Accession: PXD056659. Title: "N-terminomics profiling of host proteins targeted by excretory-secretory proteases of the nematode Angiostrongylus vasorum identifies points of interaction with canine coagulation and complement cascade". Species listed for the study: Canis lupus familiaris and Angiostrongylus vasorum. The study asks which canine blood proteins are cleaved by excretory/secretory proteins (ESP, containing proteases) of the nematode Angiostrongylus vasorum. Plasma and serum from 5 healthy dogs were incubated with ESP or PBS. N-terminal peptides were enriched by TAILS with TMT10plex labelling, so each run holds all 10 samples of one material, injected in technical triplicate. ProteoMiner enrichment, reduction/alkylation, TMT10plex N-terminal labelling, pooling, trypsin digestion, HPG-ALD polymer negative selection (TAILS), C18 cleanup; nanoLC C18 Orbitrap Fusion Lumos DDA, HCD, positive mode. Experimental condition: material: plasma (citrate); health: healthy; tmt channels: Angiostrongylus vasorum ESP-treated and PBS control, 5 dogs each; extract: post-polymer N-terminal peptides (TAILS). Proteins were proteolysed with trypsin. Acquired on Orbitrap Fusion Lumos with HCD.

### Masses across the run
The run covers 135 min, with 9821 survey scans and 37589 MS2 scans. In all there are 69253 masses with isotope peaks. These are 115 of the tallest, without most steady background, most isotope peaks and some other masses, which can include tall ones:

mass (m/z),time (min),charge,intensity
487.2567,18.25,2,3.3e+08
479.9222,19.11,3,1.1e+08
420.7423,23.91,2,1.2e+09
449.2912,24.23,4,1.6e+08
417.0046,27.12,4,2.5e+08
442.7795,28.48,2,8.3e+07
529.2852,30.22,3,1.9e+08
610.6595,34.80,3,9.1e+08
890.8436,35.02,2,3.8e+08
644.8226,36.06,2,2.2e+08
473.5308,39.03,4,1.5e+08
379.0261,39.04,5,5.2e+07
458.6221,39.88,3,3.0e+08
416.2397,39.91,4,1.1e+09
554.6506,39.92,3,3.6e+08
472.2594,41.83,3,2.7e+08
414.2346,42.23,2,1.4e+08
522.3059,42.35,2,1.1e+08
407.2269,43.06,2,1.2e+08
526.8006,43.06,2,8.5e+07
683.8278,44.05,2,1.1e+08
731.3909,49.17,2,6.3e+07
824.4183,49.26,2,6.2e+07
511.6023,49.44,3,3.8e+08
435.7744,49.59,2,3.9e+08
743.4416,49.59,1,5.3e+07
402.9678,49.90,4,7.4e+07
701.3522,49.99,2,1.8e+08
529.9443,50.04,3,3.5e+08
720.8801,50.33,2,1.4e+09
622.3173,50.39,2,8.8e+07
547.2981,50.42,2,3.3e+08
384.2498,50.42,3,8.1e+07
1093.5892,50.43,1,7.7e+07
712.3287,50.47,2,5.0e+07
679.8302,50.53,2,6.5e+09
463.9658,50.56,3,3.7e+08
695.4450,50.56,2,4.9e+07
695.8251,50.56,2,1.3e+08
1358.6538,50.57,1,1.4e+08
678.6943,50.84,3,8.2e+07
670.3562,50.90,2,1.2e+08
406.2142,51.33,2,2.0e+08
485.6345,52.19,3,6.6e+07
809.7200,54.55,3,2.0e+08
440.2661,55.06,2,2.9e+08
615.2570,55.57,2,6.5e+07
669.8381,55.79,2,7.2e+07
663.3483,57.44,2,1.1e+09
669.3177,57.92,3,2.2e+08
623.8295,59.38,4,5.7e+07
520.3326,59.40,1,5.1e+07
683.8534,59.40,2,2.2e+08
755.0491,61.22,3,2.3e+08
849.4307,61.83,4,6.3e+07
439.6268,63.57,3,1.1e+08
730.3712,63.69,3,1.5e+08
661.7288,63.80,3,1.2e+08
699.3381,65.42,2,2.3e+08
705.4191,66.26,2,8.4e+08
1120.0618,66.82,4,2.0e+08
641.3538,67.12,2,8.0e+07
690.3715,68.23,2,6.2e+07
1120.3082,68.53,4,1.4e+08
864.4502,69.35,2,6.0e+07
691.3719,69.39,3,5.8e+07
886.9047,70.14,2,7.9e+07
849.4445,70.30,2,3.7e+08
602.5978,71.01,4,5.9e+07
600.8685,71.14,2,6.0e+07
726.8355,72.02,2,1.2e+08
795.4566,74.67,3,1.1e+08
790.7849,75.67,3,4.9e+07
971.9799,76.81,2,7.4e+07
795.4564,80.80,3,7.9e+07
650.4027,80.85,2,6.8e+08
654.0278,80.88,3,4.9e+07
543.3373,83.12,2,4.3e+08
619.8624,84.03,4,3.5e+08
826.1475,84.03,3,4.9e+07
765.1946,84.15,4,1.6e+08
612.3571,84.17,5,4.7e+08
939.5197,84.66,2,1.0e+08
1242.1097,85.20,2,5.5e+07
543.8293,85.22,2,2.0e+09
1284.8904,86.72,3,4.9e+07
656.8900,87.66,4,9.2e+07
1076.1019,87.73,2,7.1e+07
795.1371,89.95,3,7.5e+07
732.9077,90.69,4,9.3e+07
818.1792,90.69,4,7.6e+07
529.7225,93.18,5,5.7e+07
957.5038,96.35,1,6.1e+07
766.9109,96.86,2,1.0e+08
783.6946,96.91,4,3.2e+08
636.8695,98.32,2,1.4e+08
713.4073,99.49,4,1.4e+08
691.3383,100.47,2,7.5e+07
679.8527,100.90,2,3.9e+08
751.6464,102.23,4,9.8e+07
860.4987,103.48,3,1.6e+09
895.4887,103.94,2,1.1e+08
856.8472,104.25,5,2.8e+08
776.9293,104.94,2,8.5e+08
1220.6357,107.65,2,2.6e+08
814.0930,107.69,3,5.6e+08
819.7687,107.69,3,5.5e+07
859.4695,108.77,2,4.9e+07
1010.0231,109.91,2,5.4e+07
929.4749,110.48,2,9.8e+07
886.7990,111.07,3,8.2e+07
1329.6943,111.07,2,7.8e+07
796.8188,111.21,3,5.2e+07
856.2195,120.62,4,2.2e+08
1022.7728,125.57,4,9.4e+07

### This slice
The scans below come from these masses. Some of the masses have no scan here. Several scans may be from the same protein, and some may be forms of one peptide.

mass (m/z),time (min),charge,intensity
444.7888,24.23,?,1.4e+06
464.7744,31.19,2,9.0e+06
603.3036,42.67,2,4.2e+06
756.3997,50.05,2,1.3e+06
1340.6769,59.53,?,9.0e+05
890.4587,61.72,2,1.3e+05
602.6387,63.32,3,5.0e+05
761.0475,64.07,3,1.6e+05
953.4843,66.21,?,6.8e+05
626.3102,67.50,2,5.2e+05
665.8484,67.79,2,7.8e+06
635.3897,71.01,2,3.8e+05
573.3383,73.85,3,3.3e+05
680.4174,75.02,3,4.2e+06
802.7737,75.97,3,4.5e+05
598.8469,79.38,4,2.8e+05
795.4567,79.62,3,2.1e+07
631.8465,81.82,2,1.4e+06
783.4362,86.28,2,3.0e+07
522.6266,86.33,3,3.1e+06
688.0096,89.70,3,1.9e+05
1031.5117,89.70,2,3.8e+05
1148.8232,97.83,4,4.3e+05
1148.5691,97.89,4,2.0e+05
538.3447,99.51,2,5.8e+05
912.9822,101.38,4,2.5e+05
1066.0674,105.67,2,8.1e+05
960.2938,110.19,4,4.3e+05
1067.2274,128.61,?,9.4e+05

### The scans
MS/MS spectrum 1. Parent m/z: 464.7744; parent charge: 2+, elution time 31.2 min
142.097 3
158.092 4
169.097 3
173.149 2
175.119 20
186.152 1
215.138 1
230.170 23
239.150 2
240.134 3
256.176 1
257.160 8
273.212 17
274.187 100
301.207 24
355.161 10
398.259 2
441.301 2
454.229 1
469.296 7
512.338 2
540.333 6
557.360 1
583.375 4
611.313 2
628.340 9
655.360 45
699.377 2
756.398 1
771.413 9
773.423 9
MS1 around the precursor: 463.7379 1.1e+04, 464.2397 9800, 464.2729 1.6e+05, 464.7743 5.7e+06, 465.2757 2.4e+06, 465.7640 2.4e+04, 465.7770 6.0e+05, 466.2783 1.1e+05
Marked peaks: 158.092 [y(1)-NH3+], 175.119 [y(1)+], 230.170 [tag ion], 273.212 [a(1)+], 301.207 [b(1)+], 398.259 [b(2)+], 454.229 [internal-PEGVA], 611.313 [y(6)-NH3+], 628.340 [y(6)+]
Match: [TMT6plex]-APEGVAR [less likely]; alternatively [TMT6plex]-APDAAVR [less likely]; alternatively [TMT6plex]-PADAAVR [less likely]

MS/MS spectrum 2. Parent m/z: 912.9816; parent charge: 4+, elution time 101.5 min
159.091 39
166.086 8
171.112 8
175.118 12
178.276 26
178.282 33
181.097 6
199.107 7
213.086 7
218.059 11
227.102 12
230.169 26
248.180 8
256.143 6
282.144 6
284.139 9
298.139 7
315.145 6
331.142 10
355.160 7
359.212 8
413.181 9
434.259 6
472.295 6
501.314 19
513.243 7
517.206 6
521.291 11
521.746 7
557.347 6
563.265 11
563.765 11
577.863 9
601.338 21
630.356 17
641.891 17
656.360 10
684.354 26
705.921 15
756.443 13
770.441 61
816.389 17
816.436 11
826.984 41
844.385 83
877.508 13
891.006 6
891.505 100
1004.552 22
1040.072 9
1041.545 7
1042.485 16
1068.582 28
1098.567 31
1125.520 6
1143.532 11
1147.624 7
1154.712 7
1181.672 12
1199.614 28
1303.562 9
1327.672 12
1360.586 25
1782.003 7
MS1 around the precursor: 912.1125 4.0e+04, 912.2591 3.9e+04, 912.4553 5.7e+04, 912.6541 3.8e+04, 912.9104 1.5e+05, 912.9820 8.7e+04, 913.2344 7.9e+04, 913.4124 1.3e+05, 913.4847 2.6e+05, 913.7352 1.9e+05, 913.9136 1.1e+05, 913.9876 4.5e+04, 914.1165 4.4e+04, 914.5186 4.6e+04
Marked peaks: 159.091 [immonium W], 175.118 [y(1)+], 199.107 [internal-EP-CO], 227.102 [internal-EP], 230.169 [tag ion], 256.143 [internal-PW-CO], 284.139 [internal-PW], 298.139 [internal-PEA], 315.145 [internal-WQ], 355.160 [internal-PEAG], 359.212 [b(1)+], 413.181 [internal-PWE], 472.295 [b(2)+], 501.314 [y(5)+], 577.863 [b(6)++], 601.338 [b(3)+], 630.356 [y(6)+], 641.891 [b(7)++], 705.921 [b(8)++], 770.441 [b(9)++], 816.436 [y(7)+], 826.984 [b(10)++], 891.505 [b(11)++], 1004.552 [b(13)++], 1040.072 [b(14)++], 1041.545 [y(9)+], 1068.582 [b(15)++], 1098.567 [y(10)+], 1154.712 [b(6)+], 1199.614 [y(11)+], 1327.672 [y(12)+], 1782.003 [b(11)+]
Match: [TMT6plex]-ELEPK[TMT6plex]VQQELEPEAGWQTGQPWEAALAR [almost certain]

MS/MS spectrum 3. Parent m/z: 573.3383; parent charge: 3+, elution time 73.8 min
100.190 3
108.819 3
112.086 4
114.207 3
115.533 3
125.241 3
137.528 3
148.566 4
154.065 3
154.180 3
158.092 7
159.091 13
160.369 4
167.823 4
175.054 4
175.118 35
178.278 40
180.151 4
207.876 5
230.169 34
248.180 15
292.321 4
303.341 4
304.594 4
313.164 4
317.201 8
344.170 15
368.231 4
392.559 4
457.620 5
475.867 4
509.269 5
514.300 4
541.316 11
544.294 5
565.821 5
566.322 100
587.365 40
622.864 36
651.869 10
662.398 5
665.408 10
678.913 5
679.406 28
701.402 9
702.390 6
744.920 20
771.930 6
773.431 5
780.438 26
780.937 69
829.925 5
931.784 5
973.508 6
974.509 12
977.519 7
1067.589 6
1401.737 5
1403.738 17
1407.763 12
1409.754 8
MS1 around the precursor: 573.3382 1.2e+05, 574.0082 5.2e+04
Marked peaks: 112.086 [immonium R-NH3], 158.092 [y(1)-NH3+], 159.091 [immonium W], 175.118 [y(1)+], 230.169 [tag ion], 317.201 [b(1)+], 344.170 [y(2)-NH3+], 566.322 [b(7)++], 587.365 [y(4)+], 622.864 [b(8)++], 651.869 [y(9)++], 679.406 [b(9)++], 701.402 [y(10)++], 702.390 [y(5)+]
Match: [TMT6plex]-SVGGK[TMT6plex]EDLIWR [almost certain]

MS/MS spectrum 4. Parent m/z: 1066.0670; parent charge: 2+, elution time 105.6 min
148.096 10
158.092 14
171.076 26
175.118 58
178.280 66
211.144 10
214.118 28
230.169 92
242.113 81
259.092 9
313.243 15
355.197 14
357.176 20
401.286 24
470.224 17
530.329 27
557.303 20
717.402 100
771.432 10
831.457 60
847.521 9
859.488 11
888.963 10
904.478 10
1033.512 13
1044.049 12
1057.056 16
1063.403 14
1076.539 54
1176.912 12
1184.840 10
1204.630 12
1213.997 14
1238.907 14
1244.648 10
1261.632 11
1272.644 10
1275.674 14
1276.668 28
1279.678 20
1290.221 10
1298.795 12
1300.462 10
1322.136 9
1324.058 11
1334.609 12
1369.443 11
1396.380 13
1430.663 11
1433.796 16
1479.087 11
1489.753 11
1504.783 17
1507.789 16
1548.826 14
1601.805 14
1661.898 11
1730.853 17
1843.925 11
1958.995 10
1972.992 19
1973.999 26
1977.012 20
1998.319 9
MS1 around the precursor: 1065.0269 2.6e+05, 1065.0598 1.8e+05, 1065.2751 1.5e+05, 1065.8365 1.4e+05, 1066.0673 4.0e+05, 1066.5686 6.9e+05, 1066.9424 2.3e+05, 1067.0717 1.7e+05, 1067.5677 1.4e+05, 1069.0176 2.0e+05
Marked peaks: 158.092 [y(1)-NH3+], 171.076 [b(2)+], 175.118 [y(1)+], 214.118 [a(3)+], 230.169 [tag ion], 242.113 [b(3)+], 259.092 [internal-EE], 355.197 [b(4)+], 357.176 [internal-GALD], 401.286 [y(3)+], 470.224 [b(5)+], 530.329 [y(4)+], 717.402 [y(10)++], 831.457 [y(12)++], 859.488 [y(7)+], 888.963 [y(13)++], 1057.056 [precursor-H2O++], 1076.539 [y(9)+], 1244.648 [a(10)+], 1272.644 [b(10)+], 1433.796 [y(10)+], 1548.826 [y(11)+], 1601.805 [b(13)+], 1661.898 [y(12)+], 1730.853 [b(14)+], 1843.925 [b(15)+]
Match: [Acetyl]-AGALDLDK[TMT6plex]GC[Carbamidomethyl]TVEELLR [almost certain]

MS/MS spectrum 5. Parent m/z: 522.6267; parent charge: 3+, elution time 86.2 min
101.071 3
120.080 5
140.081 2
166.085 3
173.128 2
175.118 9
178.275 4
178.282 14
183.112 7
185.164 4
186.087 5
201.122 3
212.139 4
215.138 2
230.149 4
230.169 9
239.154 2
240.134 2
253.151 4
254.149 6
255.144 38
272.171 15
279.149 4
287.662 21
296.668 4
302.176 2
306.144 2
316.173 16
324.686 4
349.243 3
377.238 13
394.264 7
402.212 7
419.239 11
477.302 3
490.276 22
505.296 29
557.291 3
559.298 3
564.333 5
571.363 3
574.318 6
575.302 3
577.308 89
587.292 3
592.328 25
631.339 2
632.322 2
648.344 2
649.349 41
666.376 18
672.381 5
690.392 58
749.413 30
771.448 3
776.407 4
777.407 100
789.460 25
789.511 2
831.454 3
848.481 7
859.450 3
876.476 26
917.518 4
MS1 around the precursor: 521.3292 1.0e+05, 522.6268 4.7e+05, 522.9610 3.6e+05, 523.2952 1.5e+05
Marked peaks: 101.071 [immonium Q], 120.080 [immonium F], 173.128 [internal-LS-CO], 175.118 [y(1)+], 183.112 [internal-LS-H2O], 186.087 [internal-GQ], 201.122 [internal-LS], 230.169 [tag ion], 255.144 [y(2)-NH3+], 272.171 [y(2)+], 306.144 [internal-SAF], 349.243 [a(1)+], 377.238 [b(1)+], 402.212 [y(3)-NH3+], 419.239 [y(3)+], 477.302 [a(2)+], 490.276 [y(4)+], 505.296 [b(2)+], 559.298 [y(5)-H2O+], 564.333 [a(3)+], 574.318 [b(3)-H2O+], 575.302 [b(3)-NH3+], 577.308 [y(5)+], 592.328 [b(3)+], 631.339 [b(4)-H2O+], 632.322 [b(4)-NH3+], 649.349 [b(4)+], 672.381 [y(6)-H2O+], 690.392 [y(6)+], 749.413 [a(5)+], 771.448 [y(7)-H2O+], 777.407 [b(5)+], 789.460 [y(7)+], 848.481 [a(6)+], 859.450 [b(6)-NH3+], 876.476 [b(6)+], 917.518 [y(8)+]
Match: [TMT6plex]-FQSGQVLSAFPR [almost certain]

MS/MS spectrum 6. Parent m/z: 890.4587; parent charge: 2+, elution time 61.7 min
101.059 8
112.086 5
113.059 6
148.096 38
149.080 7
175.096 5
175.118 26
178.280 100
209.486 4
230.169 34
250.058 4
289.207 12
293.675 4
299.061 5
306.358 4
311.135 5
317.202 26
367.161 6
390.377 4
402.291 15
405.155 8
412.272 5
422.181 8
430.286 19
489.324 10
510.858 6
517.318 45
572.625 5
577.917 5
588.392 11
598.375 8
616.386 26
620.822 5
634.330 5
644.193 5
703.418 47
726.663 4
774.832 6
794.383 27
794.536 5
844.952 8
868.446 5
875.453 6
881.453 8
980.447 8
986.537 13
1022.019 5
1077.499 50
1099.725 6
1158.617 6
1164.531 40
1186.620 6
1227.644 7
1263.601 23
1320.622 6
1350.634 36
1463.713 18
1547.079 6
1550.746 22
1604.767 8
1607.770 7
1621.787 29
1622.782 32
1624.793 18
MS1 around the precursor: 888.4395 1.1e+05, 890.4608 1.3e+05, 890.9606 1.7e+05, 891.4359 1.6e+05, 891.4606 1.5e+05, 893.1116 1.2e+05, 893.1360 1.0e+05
Marked peaks: 112.086 [immonium R-NH3], 175.118 [y(1)+], 230.169 [tag ion], 289.207 [a(1)+], 317.202 [b(1)+], 402.291 [a(2)+], 405.155 [y(3)-NH3+], 412.272 [b(2)-H2O+], 422.181 [y(3)+], 430.286 [b(2)+], 489.324 [a(3)+], 517.318 [b(3)+], 588.392 [a(4)+], 598.375 [b(4)-H2O+], 616.386 [b(4)+], 703.418 [b(5)+], 794.383 [y(7)+], 881.453 [precursor-H2O++], 980.447 [y(9)+], 986.537 [b(8)+], 1077.499 [y(10)+], 1158.617 [b(10)+], 1164.531 [y(11)+], 1227.644 [b(11)-H2O+], 1263.601 [y(12)+], 1350.634 [y(13)+], 1463.713 [y(14)+]
Match: [TMT6plex]-SLSVSPGETASISC[Carbamidomethyl]R [almost certain]

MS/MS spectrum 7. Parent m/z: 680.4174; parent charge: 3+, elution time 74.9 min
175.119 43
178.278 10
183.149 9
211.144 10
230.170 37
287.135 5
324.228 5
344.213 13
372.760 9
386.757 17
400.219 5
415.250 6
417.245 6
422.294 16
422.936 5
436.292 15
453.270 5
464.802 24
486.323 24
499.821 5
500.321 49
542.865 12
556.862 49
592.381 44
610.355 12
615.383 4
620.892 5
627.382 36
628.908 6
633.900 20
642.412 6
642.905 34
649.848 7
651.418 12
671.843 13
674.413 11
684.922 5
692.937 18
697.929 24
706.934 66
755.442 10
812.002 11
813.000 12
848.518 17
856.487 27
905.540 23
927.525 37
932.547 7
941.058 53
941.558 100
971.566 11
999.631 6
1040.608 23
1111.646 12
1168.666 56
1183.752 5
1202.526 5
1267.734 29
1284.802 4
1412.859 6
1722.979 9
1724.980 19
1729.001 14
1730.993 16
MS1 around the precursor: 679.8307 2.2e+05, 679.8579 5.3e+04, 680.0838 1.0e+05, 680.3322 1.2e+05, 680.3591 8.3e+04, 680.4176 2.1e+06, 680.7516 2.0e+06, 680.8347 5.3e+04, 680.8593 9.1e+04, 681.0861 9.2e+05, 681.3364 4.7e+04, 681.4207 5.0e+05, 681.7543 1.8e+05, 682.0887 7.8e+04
Marked peaks: 175.119 [y(1)+], 183.149 [internal-PL-CO], 211.144 [internal-PL], 230.170 [tag ion], 287.135 [y(2)-NH3+], 324.228 [internal-PLL], 344.213 [b(1)+], 386.757 [b(3)++], 400.219 [y(3)-NH3+], 415.250 [b(2)+], 417.245 [y(3)+], 436.292 [b(4)++], 453.270 [internal-PLLE], 464.802 [b(5)++], 500.321 [b(6)++], 556.862 [b(7)++], 592.381 [b(8)++], 610.355 [y(5)-NH3+], 627.382 [y(5)+], 633.900 [b(9)-H2O++], 642.905 [b(9)++], 674.413 [precursor-H2O+++], 697.929 [b(10)-H2O++], 706.934 [b(10)++], 755.442 [y(6)+], 812.002 [b(12)++], 813.000 [y(13)++], 848.518 [y(14)++], 856.487 [y(7)+], 927.525 [y(8)+], 999.631 [b(6)+], 1040.608 [y(9)+], 1111.646 [y(10)+], 1168.666 [y(11)+], 1183.752 [b(8)+], 1267.734 [y(12)+], 1284.802 [b(9)+], 1412.859 [b(10)+]
Match: [TMT6plex]-NAK[TMT6plex]VGALATQPLLER [almost certain]

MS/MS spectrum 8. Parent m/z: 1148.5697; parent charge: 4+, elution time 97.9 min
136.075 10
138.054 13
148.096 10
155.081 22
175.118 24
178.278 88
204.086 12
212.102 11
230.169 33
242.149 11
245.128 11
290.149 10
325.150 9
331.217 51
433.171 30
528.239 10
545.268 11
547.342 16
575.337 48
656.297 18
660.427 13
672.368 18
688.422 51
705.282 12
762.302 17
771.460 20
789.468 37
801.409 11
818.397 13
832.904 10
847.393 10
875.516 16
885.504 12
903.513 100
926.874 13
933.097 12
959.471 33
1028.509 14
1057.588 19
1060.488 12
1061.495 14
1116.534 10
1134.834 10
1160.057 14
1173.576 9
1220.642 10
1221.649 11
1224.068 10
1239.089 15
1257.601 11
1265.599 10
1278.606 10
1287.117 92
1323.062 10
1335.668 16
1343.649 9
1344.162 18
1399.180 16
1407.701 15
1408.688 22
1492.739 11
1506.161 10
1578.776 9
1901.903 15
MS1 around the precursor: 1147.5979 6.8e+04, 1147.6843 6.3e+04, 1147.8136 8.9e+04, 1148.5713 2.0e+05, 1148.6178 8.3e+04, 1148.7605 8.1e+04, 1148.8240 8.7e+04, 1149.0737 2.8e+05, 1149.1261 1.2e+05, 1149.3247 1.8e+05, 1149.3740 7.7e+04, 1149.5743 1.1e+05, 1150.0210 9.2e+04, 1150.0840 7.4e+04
Marked peaks: 136.075 [immonium Y], 155.081 [internal-PG], 175.118 [y(1)+], 212.102 [internal-NP], 230.169 [tag ion], 242.149 [internal-IQ], 245.128 [internal-PF], 331.217 [b(1)+], 433.171 [internal-PGYD], 528.239 [internal-PGTSGQ], 547.342 [a(3)+], 575.337 [b(3)+], 660.427 [a(4)+], 672.368 [y(5)+], 688.422 [b(4)+], 771.460 [b(5)-H2O+], 789.468 [b(5)+], 801.409 [y(6)+], 875.516 [a(6)+], 885.504 [b(6)-H2O+], 903.513 [b(6)+], 959.471 [y(16)++], 1057.588 [b(8)+], 1060.488 [y(8)-NH3+], 1061.495 [y(8)-NH3+ M+1], 1173.576 [y(9)-NH3+], 1220.642 [b(9)+], 1221.649 [b(9)+ M+1], 1278.606 [y(23)-NH3++], 1287.117 [y(23)++], 1335.668 [b(10)+], 1343.649 [y(24)++], 1344.162 [y(24)++ M+1], 1399.180 [y(25)-NH3++], 1492.739 [y(27)++], 1901.903 [y(35)++]
Match: [TMT6plex]-TPFITNPGYDTGNGIQLPGTSGQQPSVGQQMIFEEHGFRR [highly likely]

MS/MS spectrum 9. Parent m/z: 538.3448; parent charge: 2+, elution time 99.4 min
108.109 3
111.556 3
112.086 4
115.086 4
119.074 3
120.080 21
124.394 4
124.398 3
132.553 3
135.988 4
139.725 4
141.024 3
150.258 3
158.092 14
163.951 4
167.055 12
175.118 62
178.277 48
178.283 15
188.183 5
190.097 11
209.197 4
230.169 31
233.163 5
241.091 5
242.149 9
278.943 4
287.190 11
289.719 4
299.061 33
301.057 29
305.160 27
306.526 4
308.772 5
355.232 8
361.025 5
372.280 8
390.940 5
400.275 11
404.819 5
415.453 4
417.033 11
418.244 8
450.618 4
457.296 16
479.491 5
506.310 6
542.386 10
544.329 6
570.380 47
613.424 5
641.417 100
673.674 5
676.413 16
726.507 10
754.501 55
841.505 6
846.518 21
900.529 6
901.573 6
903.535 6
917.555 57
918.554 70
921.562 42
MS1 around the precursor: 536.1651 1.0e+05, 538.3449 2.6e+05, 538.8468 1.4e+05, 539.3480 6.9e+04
Marked peaks: 112.086 [immonium R-NH3], 120.080 [immonium F], 158.092 [y(1)-NH3+], 175.118 [y(1)+], 230.169 [tag ion], 242.149 [internal-GLA], 287.190 [b(1)+], 305.160 [y(2)-NH3+], 355.232 [internal-LGLA], 372.280 [a(2)+], 400.275 [b(2)+], 418.244 [y(3)-NH3+], 457.296 [b(3)+], 506.310 [y(4)+], 542.386 [a(4)+], 570.380 [b(4)+], 613.424 [a(5)+], 641.417 [b(5)+], 676.413 [y(6)+], 726.507 [a(6)+], 754.501 [b(6)+], 901.573 [b(7)+]
Match: [TMT6plex]-GLGLALFR [almost certain]

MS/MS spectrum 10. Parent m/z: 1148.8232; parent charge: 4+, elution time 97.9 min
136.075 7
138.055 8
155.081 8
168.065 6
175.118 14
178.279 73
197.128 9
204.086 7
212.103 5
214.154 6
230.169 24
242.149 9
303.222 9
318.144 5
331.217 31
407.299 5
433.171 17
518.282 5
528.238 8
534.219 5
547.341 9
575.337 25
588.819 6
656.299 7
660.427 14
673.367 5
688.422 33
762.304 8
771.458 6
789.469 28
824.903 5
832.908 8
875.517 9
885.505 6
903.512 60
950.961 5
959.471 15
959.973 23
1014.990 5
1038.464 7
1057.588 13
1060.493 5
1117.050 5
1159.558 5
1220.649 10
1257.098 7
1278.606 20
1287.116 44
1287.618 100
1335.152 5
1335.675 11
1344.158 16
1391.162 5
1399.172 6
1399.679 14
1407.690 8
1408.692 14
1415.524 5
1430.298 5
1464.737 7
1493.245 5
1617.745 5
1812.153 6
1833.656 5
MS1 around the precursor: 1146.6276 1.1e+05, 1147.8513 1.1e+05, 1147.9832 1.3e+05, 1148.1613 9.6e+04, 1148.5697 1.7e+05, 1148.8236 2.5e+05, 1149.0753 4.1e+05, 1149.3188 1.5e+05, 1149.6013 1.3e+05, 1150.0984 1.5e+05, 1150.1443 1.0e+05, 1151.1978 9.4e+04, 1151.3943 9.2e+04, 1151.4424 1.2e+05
Marked peaks: 136.075 [immonium Y], 155.081 [internal-PG], 175.118 [y(1)+], 212.103 [internal-NP], 214.154 [internal-IQ-CO], 230.169 [tag ion], 242.149 [internal-IQ], 303.222 [a(1)+], 318.144 [internal-PGY], 331.217 [b(1)+], 433.171 [internal-PGYD], 518.282 [y(4)-NH3+], 528.238 [internal-PGTSGQ], 534.219 [internal-PGYDT], 547.341 [a(3)+], 575.337 [b(3)+], 660.427 [a(4)+], 688.422 [b(4)+], 771.458 [b(5)-H2O+], 789.469 [b(5)+], 875.517 [a(6)+], 885.505 [b(6)-H2O+], 903.512 [b(6)+], 950.961 [y(16)-NH3++], 959.471 [y(16)++], 959.973 [y(16)++ M+1], 1014.990 [y(17)-NH3++], 1057.588 [b(8)+], 1060.493 [y(8)-NH3+], 1159.558 [y(20)++], 1220.649 [b(9)+], 1278.606 [y(23)-NH3++], 1287.116 [y(23)++], 1287.618 [y(23)++ M+1], 1335.152 [y(24)-NH3++], 1335.675 [b(10)+], 1399.172 [y(25)-NH3++], 1399.679 [y(25)-NH3++ M+1], 1407.690 [y(25)++], 1617.745 [y(13)-NH3+]
Match: [TMT6plex]-TPFITNPGYDTGNGIQLPGTSGQQPSVGQQMIFEEHGFRR as its M+1 isotope [highly likely]

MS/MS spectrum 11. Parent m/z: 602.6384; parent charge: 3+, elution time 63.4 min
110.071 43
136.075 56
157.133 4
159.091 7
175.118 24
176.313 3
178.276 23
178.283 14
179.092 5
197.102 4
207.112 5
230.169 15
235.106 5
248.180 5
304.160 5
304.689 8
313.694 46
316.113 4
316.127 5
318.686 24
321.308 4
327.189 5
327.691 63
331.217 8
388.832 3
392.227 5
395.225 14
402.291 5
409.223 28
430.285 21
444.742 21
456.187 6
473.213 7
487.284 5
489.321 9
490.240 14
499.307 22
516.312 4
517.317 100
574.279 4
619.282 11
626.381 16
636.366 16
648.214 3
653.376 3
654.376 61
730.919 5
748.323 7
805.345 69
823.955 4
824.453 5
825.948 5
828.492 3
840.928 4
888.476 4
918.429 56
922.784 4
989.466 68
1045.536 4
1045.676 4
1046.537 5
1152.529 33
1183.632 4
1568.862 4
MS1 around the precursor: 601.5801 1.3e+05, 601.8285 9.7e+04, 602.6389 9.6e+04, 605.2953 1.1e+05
Marked peaks: 110.071 [immonium H], 136.075 [immonium Y], 159.091 [immonium W], 175.118 [y(1)+], 207.112 [internal-YA-CO], 230.169 [tag ion], 235.106 [internal-YA], 304.160 [y(2)+], 316.113 [internal-GEE], 316.127 [internal-EW], 318.686 [b(4)-H2O++], 327.691 [b(4)++], 331.217 [b(1)+], 402.291 [a(2)+], 409.223 [b(5)++], 430.285 [b(2)+], 444.742 [b(6)++], 473.213 [y(3)-NH3+], 489.321 [a(3)+], 490.240 [y(3)+], 499.307 [b(3)-H2O+], 517.317 [b(3)+], 619.282 [y(4)+], 626.381 [a(4)+], 636.366 [b(4)-H2O+], 654.376 [b(4)+], 748.323 [y(5)+], 805.345 [y(6)+], 888.476 [b(6)+], 918.429 [y(7)+], 989.466 [y(8)+], 1152.529 [y(9)+]
Match: [TMT6plex]-TVSHYAIGEEWER [almost certain]

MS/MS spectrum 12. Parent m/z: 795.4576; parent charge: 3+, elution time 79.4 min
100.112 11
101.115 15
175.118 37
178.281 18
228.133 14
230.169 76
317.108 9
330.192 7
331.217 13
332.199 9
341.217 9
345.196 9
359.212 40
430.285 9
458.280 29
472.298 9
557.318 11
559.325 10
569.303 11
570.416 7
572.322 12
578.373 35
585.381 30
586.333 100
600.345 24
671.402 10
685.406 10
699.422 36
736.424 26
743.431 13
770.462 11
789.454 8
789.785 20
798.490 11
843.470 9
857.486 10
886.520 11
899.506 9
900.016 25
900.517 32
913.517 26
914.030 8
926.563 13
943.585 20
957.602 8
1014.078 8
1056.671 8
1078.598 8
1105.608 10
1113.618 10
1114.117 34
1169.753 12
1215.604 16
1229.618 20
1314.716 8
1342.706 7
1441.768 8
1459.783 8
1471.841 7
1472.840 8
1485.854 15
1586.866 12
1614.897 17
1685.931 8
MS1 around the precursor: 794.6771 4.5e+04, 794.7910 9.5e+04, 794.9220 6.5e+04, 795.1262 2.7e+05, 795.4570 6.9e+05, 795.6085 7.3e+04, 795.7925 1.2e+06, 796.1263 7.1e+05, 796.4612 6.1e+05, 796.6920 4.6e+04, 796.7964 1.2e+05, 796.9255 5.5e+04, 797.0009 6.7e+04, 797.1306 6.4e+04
Marked peaks: 175.118 [y(1)+], 228.133 [internal-VQ], 230.169 [tag ion], 331.217 [a(1)+], 341.217 [internal-VQL], 359.212 [b(1)+], 430.285 [a(2)+], 458.280 [b(2)+], 472.298 [y(7)++], 570.416 [internal-LVK[TMT6plex]], 578.373 [y(9)++], 586.333 [b(3)+], 600.345 [y(16)+++], 671.402 [y(11)++], 699.422 [b(4)+], 743.431 [y(13)++], 770.462 [b(5)+], 789.454 [precursor-H2O+++], 789.785 [precursor-NH3+++], 843.470 [y(15)++], 899.506 [b(6)+], 900.016 [b(13)++], 900.517 [b(13)++ M+1], 926.563 [y(7)-NH3+], 943.585 [y(7)+], 1229.618 [b(10)+], 1342.706 [b(11)+], 1441.768 [b(12)+], 1485.854 [y(13)+], 1614.897 [y(14)+], 1685.931 [y(15)+]
Match: [TMT6plex]-EVQLAESGGELVK[TMT6plex]PGGSLR [more likely than not]

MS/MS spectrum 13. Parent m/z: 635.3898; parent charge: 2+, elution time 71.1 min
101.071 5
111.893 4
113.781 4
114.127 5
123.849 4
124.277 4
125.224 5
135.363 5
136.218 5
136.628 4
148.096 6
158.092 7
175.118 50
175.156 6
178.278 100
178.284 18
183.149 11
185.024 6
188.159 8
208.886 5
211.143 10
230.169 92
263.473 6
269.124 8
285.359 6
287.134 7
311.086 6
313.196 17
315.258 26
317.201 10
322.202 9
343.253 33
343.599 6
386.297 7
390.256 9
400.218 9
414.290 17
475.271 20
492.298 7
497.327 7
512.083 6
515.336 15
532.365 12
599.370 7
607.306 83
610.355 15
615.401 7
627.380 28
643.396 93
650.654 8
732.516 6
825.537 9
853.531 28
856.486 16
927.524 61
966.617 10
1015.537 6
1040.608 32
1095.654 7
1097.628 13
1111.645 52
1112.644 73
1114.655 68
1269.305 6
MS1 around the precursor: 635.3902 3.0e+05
Against scan 7, this peptide measures about 769.47 Da lighter. Recurring here: that scan's y(1)+, y(5)+, y(7)+ and y(8)+. Moved by the same mass: scan 7's b(8)+ to 414.290 (b(2)+ here), b(9)+ to 515.336 (b(3)+ here), b(10)+ to 643.396 (b(4)+ here).
Marked peaks: 101.071 [immonium Q], 158.092 [y(1)-NH3+], 175.118 [y(1)+], 230.169 [tag ion], 287.134 [y(2)-NH3+], 315.258 [a(1)+], 343.253 [b(1)+], 386.297 [a(2)+], 400.218 [y(3)-NH3+], 414.290 [b(2)+], 497.327 [b(3)-H2O+], 515.336 [b(3)+], 610.355 [y(5)-NH3+], 615.401 [a(4)+], 627.380 [y(5)+], 643.396 [b(4)+], 825.537 [a(6)+], 853.531 [b(6)+], 856.486 [y(7)+], 927.524 [y(8)+], 966.617 [b(7)+], 1095.654 [b(8)+]
Match: [TMT6plex]-LATQPLLER [almost certain]

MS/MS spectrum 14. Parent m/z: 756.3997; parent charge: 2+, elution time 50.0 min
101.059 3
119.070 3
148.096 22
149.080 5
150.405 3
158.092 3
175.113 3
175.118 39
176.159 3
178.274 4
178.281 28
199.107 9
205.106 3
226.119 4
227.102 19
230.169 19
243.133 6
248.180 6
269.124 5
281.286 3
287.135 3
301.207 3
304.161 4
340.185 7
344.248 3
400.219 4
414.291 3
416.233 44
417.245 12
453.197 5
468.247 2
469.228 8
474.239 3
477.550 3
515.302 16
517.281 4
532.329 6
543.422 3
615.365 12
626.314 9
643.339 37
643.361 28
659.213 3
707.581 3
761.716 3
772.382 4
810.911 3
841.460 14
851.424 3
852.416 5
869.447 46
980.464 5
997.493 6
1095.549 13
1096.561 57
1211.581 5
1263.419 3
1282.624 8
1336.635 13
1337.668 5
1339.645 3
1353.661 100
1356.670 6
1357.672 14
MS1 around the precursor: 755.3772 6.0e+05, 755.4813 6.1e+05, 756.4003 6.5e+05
Marked peaks: 158.092 [y(1)-NH3+], 175.118 [y(1)+], 199.107 [internal-PE-CO], 226.119 [internal-QP], 227.102 [internal-PE], 230.169 [tag ion], 243.133 [internal-EL], 287.135 [y(2)-NH3+], 301.207 [b(1)+], 304.161 [y(2)+], 340.185 [internal-PEL], 400.219 [y(3)-NH3+], 416.233 [b(2)+], 417.245 [y(3)+], 453.197 [internal-PEPE], 469.228 [internal-EPEL], 515.302 [b(3)+], 615.365 [a(4)+], 626.314 [y(5)-NH3+], 643.339 [y(5)+], 643.361 [b(4)+], 772.382 [y(6)+], 841.460 [a(6)+], 851.424 [y(7)-H2O+], 869.447 [b(6)+], 980.464 [y(8)-NH3+], 997.493 [y(8)+], 1095.549 [b(8)+], 1096.561 [y(9)+], 1211.581 [y(10)+], 1337.668 [b(10)+]
Match: [TMT6plex]-ADVQPEPELER [almost certain]

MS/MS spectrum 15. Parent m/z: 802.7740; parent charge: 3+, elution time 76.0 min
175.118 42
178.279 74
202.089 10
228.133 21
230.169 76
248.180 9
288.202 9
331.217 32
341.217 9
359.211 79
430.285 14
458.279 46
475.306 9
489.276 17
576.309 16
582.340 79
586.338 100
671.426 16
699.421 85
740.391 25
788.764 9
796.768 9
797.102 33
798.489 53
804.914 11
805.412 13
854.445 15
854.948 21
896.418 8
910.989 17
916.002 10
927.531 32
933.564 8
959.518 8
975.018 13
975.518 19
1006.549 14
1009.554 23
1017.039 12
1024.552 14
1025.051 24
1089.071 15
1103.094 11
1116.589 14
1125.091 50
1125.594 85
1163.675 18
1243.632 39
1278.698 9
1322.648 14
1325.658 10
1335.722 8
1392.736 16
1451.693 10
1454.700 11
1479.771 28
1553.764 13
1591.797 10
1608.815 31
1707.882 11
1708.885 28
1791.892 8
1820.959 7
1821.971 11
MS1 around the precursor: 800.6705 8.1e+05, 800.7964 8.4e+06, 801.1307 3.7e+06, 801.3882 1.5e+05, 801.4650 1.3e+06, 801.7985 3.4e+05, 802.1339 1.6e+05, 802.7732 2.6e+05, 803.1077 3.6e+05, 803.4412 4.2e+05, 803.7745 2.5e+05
Marked peaks: 175.118 [y(1)+], 230.169 [tag ion], 288.202 [y(2)+], 331.217 [a(1)+], 359.211 [b(1)+], 430.285 [a(2)+], 458.279 [b(2)+], 489.276 [y(5)+], 576.309 [y(6)+], 586.338 [b(3)+], 796.768 [precursor-H2O+++], 797.102 [precursor-NH3+++], 910.989 [y(16)++], 916.002 [b(13)++], 933.564 [y(7)+], 959.518 [b(14)++], 975.018 [y(17)++], 975.518 [y(17)++ M+1], 1024.552 [y(18)++], 1025.051 [y(18)++ M+1], 1116.589 [b(18)++], 1820.959 [y(16)+], 1821.971 [y(16)+ M+1]
Match: [TMT6plex]-EVQMVESGGDLVK[TMT6plex]SGGSLR [about even]

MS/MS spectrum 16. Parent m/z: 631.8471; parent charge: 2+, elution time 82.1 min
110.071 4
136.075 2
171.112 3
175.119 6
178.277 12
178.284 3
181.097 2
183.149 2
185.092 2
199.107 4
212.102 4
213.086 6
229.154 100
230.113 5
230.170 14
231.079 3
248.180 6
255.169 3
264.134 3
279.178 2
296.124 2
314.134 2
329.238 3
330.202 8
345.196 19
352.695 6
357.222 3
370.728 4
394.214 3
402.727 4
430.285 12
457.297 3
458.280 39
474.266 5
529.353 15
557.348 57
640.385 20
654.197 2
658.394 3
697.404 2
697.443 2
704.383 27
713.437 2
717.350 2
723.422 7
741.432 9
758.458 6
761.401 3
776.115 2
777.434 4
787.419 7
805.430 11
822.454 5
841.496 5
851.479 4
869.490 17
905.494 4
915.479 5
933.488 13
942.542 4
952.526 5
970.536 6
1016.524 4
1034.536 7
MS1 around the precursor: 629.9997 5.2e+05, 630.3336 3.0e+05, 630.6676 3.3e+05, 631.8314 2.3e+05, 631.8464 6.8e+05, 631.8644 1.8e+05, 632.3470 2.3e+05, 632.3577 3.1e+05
Marked peaks: 171.112 [internal-TP-CO], 181.097 [internal-TP-H2O], 199.107 [internal-TP], 212.102 [internal-TQ-H2O], 229.154 [y(2)+], 230.113 [internal-TQ], 230.170 [tag ion], 330.202 [y(3)+], 345.196 [b(1)+], 430.285 [a(2)+], 458.280 [b(2)+], 529.353 [a(3)+], 557.348 [b(3)+], 640.385 [b(4)-CH4SO+], 704.383 [b(4)+], 741.432 [b(5)-CH4SO+], 777.434 [a(5)+], 787.419 [b(5)-H2O+], 805.430 [b(5)+], 869.490 [b(6)-CH4SO+], 905.494 [a(6)+], 915.479 [b(6)-H2O+], 933.488 [b(6)+], 970.536 [b(7)-CH4SO+], 1016.524 [b(7)-H2O+], 1034.536 [b(7)+]
Match: [TMT6plex]-DIVM[Oxidation]TQTPL [almost certain]

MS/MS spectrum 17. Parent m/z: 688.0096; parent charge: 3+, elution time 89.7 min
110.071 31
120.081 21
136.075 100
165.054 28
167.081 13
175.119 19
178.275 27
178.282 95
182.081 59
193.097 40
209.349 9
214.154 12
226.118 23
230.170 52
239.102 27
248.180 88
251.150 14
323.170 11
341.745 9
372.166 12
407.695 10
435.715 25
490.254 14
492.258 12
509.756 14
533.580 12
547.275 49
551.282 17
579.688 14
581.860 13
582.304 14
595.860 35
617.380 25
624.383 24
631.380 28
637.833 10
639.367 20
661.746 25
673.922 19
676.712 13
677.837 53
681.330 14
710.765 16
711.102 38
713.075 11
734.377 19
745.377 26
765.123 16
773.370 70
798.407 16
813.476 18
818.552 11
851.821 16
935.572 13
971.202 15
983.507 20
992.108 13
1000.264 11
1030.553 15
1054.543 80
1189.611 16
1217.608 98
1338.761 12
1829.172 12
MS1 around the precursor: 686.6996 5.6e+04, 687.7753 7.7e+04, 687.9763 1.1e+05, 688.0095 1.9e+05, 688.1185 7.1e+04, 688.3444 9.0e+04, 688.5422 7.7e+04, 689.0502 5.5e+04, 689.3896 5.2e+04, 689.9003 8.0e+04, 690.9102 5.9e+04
Marked peaks: 110.071 [immonium H], 136.075 [immonium Y], 182.081 [y(1)+], 230.170 [tag ion], 239.102 [y(2)+], 372.166 [internal-AYH], 490.254 [b(2)+], 547.275 [b(3)+], 582.304 [internal-PLAYH], 677.837 [b(10)++], 734.377 [b(11)++], 745.377 [a(5)+], 773.370 [b(5)+], 798.407 [b(12)++], 983.507 [b(7)+], 1054.543 [b(8)+], 1189.611 [a(9)+], 1217.608 [b(9)+]
Match: [TMT6plex]-EMGPEPLAYHIQEVGY [almost certain]

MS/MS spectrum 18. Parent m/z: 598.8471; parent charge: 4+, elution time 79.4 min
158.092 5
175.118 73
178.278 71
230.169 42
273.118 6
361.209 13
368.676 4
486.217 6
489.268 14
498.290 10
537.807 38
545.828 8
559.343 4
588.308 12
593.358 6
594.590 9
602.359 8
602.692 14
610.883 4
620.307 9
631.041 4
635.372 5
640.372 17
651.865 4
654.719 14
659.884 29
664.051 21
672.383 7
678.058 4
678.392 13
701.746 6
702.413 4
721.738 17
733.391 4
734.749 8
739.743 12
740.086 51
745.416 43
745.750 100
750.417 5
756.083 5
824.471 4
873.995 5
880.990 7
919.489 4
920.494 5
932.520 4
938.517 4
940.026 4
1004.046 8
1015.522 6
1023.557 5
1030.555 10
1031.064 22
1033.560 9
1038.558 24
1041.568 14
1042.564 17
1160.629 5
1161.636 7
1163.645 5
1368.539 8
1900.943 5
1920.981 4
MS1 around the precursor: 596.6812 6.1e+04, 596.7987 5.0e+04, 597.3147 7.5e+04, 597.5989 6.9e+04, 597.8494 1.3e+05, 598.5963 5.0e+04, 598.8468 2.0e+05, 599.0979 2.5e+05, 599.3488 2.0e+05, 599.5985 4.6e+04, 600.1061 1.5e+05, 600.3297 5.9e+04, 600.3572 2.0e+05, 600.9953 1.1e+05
Marked peaks: 158.092 [y(1)-NH3+], 175.118 [y(1)+], 230.169 [tag ion], 273.118 [y(2)-NH3+], 361.209 [b(1)+], 489.268 [b(2)+], 537.807 [y(7)++], 545.828 [b(5)++], 559.343 [b(8)+++], 588.308 [y(5)+], 594.590 [precursor-NH3++++], 602.359 [b(9)+++], 602.692 [b(9)+++ M+1], 620.307 [b(3)+], 635.372 [y(12)+++], 640.372 [b(10)+++], 651.865 [y(9)++], 659.884 [b(7)++], 664.051 [b(11)+++], 672.383 [internal-K[TMT6plex]ENA], 678.058 [y(13)+++], 701.746 [b(12)+++], 733.391 [b(4)+], 740.086 [b(13)+++]
Match: [TMT6plex]-MQMLK[TMT6plex]LDK[TMT6plex]ENAIDR [almost certain]

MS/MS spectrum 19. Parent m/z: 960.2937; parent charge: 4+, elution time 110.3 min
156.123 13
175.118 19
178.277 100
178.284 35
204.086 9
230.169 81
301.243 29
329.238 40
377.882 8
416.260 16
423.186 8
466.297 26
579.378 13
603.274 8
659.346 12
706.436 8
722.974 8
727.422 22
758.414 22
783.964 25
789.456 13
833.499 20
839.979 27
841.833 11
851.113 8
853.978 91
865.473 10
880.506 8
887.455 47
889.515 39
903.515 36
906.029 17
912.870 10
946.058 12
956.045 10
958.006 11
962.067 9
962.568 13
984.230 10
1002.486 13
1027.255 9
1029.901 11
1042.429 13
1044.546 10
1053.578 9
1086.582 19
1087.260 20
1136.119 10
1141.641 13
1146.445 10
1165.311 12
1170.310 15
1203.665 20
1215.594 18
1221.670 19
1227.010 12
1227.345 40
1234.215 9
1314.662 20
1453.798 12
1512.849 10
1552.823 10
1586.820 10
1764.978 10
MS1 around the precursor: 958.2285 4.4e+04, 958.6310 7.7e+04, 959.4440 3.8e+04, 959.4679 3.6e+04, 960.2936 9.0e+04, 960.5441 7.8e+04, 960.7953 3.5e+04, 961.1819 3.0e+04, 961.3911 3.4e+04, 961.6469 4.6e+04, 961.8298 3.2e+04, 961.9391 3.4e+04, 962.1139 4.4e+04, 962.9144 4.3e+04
Marked peaks: 175.118 [y(1)+], 230.169 [tag ion], 301.243 [a(1)+], 329.238 [b(1)+], 416.260 [y(4)+], 466.297 [b(2)+], 579.378 [b(3)+], 659.346 [y(7)+], 727.422 [b(9)++], 758.414 [y(8)+], 783.964 [b(10)++], 833.499 [b(11)++], 841.833 [b(17)+++], 880.506 [b(6)+], 887.455 [y(9)+], 912.870 [b(19)+++], 958.006 [y(16)++], 962.067 [b(14)++], 962.568 [b(14)++ M+1], 984.230 [b(21)+++], 1002.486 [y(10)+], 1027.255 [b(22)+++], 1086.582 [y(19)++], 1136.119 [y(20)++], 1170.310 [y(29)+++], 1215.594 [y(12)+], 1221.670 [b(29)+++], 1314.662 [y(13)+]
Match: [TMT6plex]-VHLTAEEK[TMT6plex]SLVSGLWGK[TMT6plex]VNVDEVGGEALGR as its M+1 isotope [almost certain]

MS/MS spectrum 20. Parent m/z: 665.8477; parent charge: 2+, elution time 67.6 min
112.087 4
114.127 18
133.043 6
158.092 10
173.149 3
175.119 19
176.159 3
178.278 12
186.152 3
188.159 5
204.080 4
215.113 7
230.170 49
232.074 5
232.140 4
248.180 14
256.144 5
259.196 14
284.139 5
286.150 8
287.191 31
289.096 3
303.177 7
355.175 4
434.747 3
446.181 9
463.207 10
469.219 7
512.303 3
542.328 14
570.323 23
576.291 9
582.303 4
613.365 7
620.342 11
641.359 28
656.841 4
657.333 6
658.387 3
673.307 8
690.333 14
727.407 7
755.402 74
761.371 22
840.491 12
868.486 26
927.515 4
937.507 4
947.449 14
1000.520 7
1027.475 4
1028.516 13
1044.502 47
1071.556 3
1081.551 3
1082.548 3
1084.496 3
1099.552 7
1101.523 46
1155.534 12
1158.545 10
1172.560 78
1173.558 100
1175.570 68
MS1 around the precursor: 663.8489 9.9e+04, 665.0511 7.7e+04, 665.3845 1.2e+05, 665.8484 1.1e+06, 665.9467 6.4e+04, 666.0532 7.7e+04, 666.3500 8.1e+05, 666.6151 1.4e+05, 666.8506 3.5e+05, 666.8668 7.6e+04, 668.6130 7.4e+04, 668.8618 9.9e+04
Marked peaks: 112.087 [immonium R-NH3], 133.043 [immonium C(cam)], 158.092 [y(1)-NH3+], 175.119 [y(1)+], 204.080 [internal-C[Carbamidomethyl]A-CO], 215.113 [y(2)-NH3+], 230.170 [tag ion], 232.074 [internal-C[Carbamidomethyl]A], 232.140 [y(2)+], 256.144 [internal-PW-CO], 259.196 [a(1)+], 284.139 [internal-PW], 286.150 [y(3)-NH3+], 287.191 [b(1)+], 289.096 [internal-C[Carbamidomethyl]AG], 303.177 [y(3)+], 355.175 [internal-PWA], 446.181 [y(4)-NH3+], 463.207 [y(4)+], 469.219 [internal-PWAN], 542.328 [a(3)+], 570.323 [b(3)+], 576.291 [y(5)+], 582.303 [internal-PWANI], 613.365 [a(4)+], 641.359 [b(4)+], 656.841 [precursor-H2O++], 657.333 [precursor-NH3++], 673.307 [y(6)-NH3+], 690.333 [y(6)+], 727.407 [a(5)+], 755.402 [b(5)+], 761.371 [y(7)+], 840.491 [a(6)+], 868.486 [b(6)+], 947.449 [y(8)+], 1000.520 [a(7)+], 1027.475 [y(9)-NH3+], 1028.516 [b(7)+], 1044.502 [y(9)+], 1071.556 [a(8)+], 1081.551 [b(8)-H2O+], 1082.548 [b(8)-H2O+ M+1], 1099.552 [b(8)+]
Match: [TMT6plex]-GPWANIC[Carbamidomethyl]AGR [almost certain]

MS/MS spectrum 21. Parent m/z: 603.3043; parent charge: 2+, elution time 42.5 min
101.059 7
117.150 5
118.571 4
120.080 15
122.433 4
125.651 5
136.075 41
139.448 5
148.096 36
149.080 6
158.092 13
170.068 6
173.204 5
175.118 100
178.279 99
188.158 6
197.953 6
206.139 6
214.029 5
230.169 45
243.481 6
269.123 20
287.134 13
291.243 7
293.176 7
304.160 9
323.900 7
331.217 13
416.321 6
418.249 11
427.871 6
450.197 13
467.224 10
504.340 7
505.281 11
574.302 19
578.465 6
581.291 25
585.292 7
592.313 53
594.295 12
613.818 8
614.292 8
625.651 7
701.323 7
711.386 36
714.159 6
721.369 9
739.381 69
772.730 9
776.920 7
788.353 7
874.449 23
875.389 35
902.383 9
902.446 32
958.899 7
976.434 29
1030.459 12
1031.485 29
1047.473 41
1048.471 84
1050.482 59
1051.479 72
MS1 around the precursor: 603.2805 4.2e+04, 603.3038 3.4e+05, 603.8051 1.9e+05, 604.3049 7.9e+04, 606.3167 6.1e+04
Marked peaks: 120.080 [immonium F], 136.075 [immonium Y], 158.092 [y(1)-NH3+], 175.118 [y(1)+], 230.169 [tag ion], 287.134 [y(2)-NH3+], 304.160 [y(2)+], 331.217 [b(1)+], 418.249 [b(2)+], 450.197 [y(3)-NH3+], 467.224 [y(3)+], 505.281 [b(3)+], 574.302 [b(4)-H2O+], 592.313 [b(4)+], 594.295 [precursor-H2O++], 614.292 [y(4)+], 701.323 [y(5)+], 711.386 [a(5)+], 721.369 [b(5)-H2O+], 739.381 [b(5)+], 788.353 [y(6)+], 874.449 [a(6)+], 875.389 [y(7)+], 902.446 [b(6)+], 1031.485 [b(7)+]
Match: [TMT6plex]-TSSSFYER [almost certain]

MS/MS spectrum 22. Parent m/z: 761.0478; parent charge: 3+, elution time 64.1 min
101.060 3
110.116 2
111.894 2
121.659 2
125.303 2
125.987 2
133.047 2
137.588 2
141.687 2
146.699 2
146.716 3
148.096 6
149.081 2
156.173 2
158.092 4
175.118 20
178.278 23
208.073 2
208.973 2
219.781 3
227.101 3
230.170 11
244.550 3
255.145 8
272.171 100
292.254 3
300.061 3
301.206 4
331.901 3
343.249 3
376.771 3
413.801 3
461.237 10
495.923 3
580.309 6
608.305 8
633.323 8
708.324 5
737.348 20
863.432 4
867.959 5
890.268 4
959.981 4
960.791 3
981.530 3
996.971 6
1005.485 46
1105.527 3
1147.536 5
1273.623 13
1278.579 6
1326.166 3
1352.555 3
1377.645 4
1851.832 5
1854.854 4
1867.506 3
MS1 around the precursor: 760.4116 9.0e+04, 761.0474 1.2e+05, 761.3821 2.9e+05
Marked peaks: 158.092 [y(1)-NH3+], 175.118 [y(1)+], 227.101 [internal-EP], 230.170 [tag ion], 255.145 [y(2)-NH3+], 272.171 [y(2)+], 301.206 [b(1)+], 461.237 [b(2)+], 580.309 [a(3)+], 608.305 [b(3)+], 633.323 [internal-K[TMT6plex]C[Carbamidomethyl]D], 737.348 [b(4)+], 867.959 [b(11)++], 996.971 [b(13)-NH3++], 1005.485 [b(13)++], 1147.536 [b(8)+], 1278.579 [b(9)+], 1377.645 [b(10)+]
Match: [TMT6plex]-AC[Carbamidomethyl]FEPANQMVK[TMT6plex]C[Carbamidomethyl]DPR [almost certain]

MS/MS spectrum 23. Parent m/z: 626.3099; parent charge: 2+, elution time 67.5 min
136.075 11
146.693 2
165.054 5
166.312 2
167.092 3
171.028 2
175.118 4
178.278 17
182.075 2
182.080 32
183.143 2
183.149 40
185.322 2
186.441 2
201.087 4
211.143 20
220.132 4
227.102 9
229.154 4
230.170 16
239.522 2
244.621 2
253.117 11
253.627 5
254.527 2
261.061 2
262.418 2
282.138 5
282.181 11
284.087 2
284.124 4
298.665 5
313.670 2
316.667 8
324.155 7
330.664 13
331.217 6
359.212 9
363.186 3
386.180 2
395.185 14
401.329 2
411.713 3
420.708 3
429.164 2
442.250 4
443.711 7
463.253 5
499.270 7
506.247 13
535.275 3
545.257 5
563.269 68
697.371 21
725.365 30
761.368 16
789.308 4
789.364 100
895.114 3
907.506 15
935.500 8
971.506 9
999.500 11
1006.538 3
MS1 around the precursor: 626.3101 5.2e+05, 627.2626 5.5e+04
Marked peaks: 136.075 [immonium Y], 182.080 [y(1)+], 183.149 [internal-PL-CO], 211.143 [internal-PL], 227.102 [internal-PE], 230.170 [tag ion], 253.117 [y(2)+], 282.181 [internal-PLA], 284.124 [internal-GPE], 324.155 [internal-PEP], 331.217 [a(1)+], 359.212 [b(1)+], 442.250 [b(2)-CH4SO+], 463.253 [y(4)+], 499.270 [b(3)-CH4SO+], 506.247 [b(2)+], 535.275 [a(3)+], 545.257 [b(3)-H2O+], 563.269 [b(3)+], 725.365 [b(5)-CH4SO+], 761.368 [a(5)+], 789.364 [b(5)+], 935.500 [b(7)-CH4SO+], 971.506 [a(7)+], 999.500 [b(7)+], 1006.538 [b(8)-CH4SO+]
Match: [TMT6plex]-EM[Oxidation]GPEPLAY [almost certain]

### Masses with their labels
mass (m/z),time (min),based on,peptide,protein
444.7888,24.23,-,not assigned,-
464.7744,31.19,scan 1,[TMT6plex]-APEGVAR (only a guess),-
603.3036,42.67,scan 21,[TMT6plex]-TSSSFYER,CPB2
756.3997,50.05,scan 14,[TMT6plex]-ADVQPEPELER,APOE
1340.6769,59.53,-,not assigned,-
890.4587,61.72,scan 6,[TMT6plex]-SLSVSPGETASISC[Carbamidomethyl]R,Ig-like domain-containing protein (A0A8C0SLW8)
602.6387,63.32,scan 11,[TMT6plex]-TVSHYAIGEEWER,FN1 (or a close relative)
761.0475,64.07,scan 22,[TMT6plex]-AC[Carbamidomethyl]FEPANQMVK[TMT6plex]C[Carbamidomethyl]DPR,Tubulin alpha chain (A0A8C0NXM2)
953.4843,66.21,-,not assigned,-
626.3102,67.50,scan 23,[TMT6plex]-EM[Oxidation]GPEPLAY,ECM1
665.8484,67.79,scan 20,[TMT6plex]-GPWANIC[Carbamidomethyl]AGR,LECT2
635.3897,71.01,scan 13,[TMT6plex]-LATQPLLER,APOE
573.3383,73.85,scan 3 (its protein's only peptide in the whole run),[TMT6plex]-SVGGK[TMT6plex]EDLIWR,LTF (rests on one peptide)
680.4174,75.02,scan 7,[TMT6plex]-NAK[TMT6plex]VGALATQPLLER,APOE
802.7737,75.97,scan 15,[TMT6plex]-EVQMVESGGDLVK[TMT6plex]SGGSLR (only a guess),-
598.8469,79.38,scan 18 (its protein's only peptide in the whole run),[TMT6plex]-MQMLK[TMT6plex]LDK[TMT6plex]ENAIDR,TPM4 (rests on one peptide)
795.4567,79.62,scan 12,[TMT6plex]-EVQLAESGGELVK[TMT6plex]PGGSLR (uncertain),-
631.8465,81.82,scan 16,[TMT6plex]-DIVM[Oxidation]TQTPL,Ig-like domain-containing protein (A0A8C0SLW8)
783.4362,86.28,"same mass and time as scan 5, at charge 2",[TMT6plex]-FQSGQVLSAFPR,CPB2
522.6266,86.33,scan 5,[TMT6plex]-FQSGQVLSAFPR,CPB2
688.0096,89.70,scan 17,[TMT6plex]-EMGPEPLAYHIQEVGY,ECM1
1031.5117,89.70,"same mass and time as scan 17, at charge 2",[TMT6plex]-EMGPEPLAYHIQEVGY,ECM1
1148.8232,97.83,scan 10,[TMT6plex]-TPFITNPGYDTGNGIQLPGTSGQQPSVGQQMIFEEHGFRR as its M+1 isotope,FN1 (or a close relative)
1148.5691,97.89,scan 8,[TMT6plex]-TPFITNPGYDTGNGIQLPGTSGQQPSVGQQMIFEEHGFRR,FN1 (or a close relative)
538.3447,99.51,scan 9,[TMT6plex]-GLGLALFR,PON1
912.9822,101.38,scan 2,[TMT6plex]-ELEPK[TMT6plex]VQQELEPEAGWQTGQPWEAALAR,APOE
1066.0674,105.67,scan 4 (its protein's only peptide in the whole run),[Acetyl]-AGALDLDK[TMT6plex]GC[Carbamidomethyl]TVEELLR,RASGRP2 (rests on one peptide)
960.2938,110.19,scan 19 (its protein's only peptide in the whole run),[TMT6plex]-VHLTAEEK[TMT6plex]SLVSGLWGK[TMT6plex]VNVDEVGGEALGR as its M+1 isotope,HBB (or a close relative) (rests on one peptide)
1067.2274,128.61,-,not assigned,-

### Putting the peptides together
- Scans 2, 7, 13 and 14: 4 peptides of Apolipoprotein E (APOE, P18649, Canis lupus). These scans cover residues 18-56 and 216-230 of its 323 residues.
- Scans 5 and 21: 2 peptides of Carboxypeptidase B2 (CPB2, A0A8C0SRM1, Canis lupus). These scans cover residues 23-34 and 115-122 of its 423 residues.
- Scans 6 and 16: 2 peptides of Ig-like domain-containing protein (A0A8C0SLW8, Canis lupus). These scans cover residues 1-24 of its 106 residues.
- Scans 8, 10 and 11: 2 peptides of Isoform 1 of Fibronectin (FN1, Q28275-1, Canis lupus). These scans cover residues 1969-2008 and 2160-2172 of its 2334 residues. Each could also come from a close relative.
- Scans 17 and 23: 2 peptides of Extracellular matrix protein 1 (ECM1, A0A8I3P5P0, Canis lupus). These scans cover residues 32-47 of its 584 residues.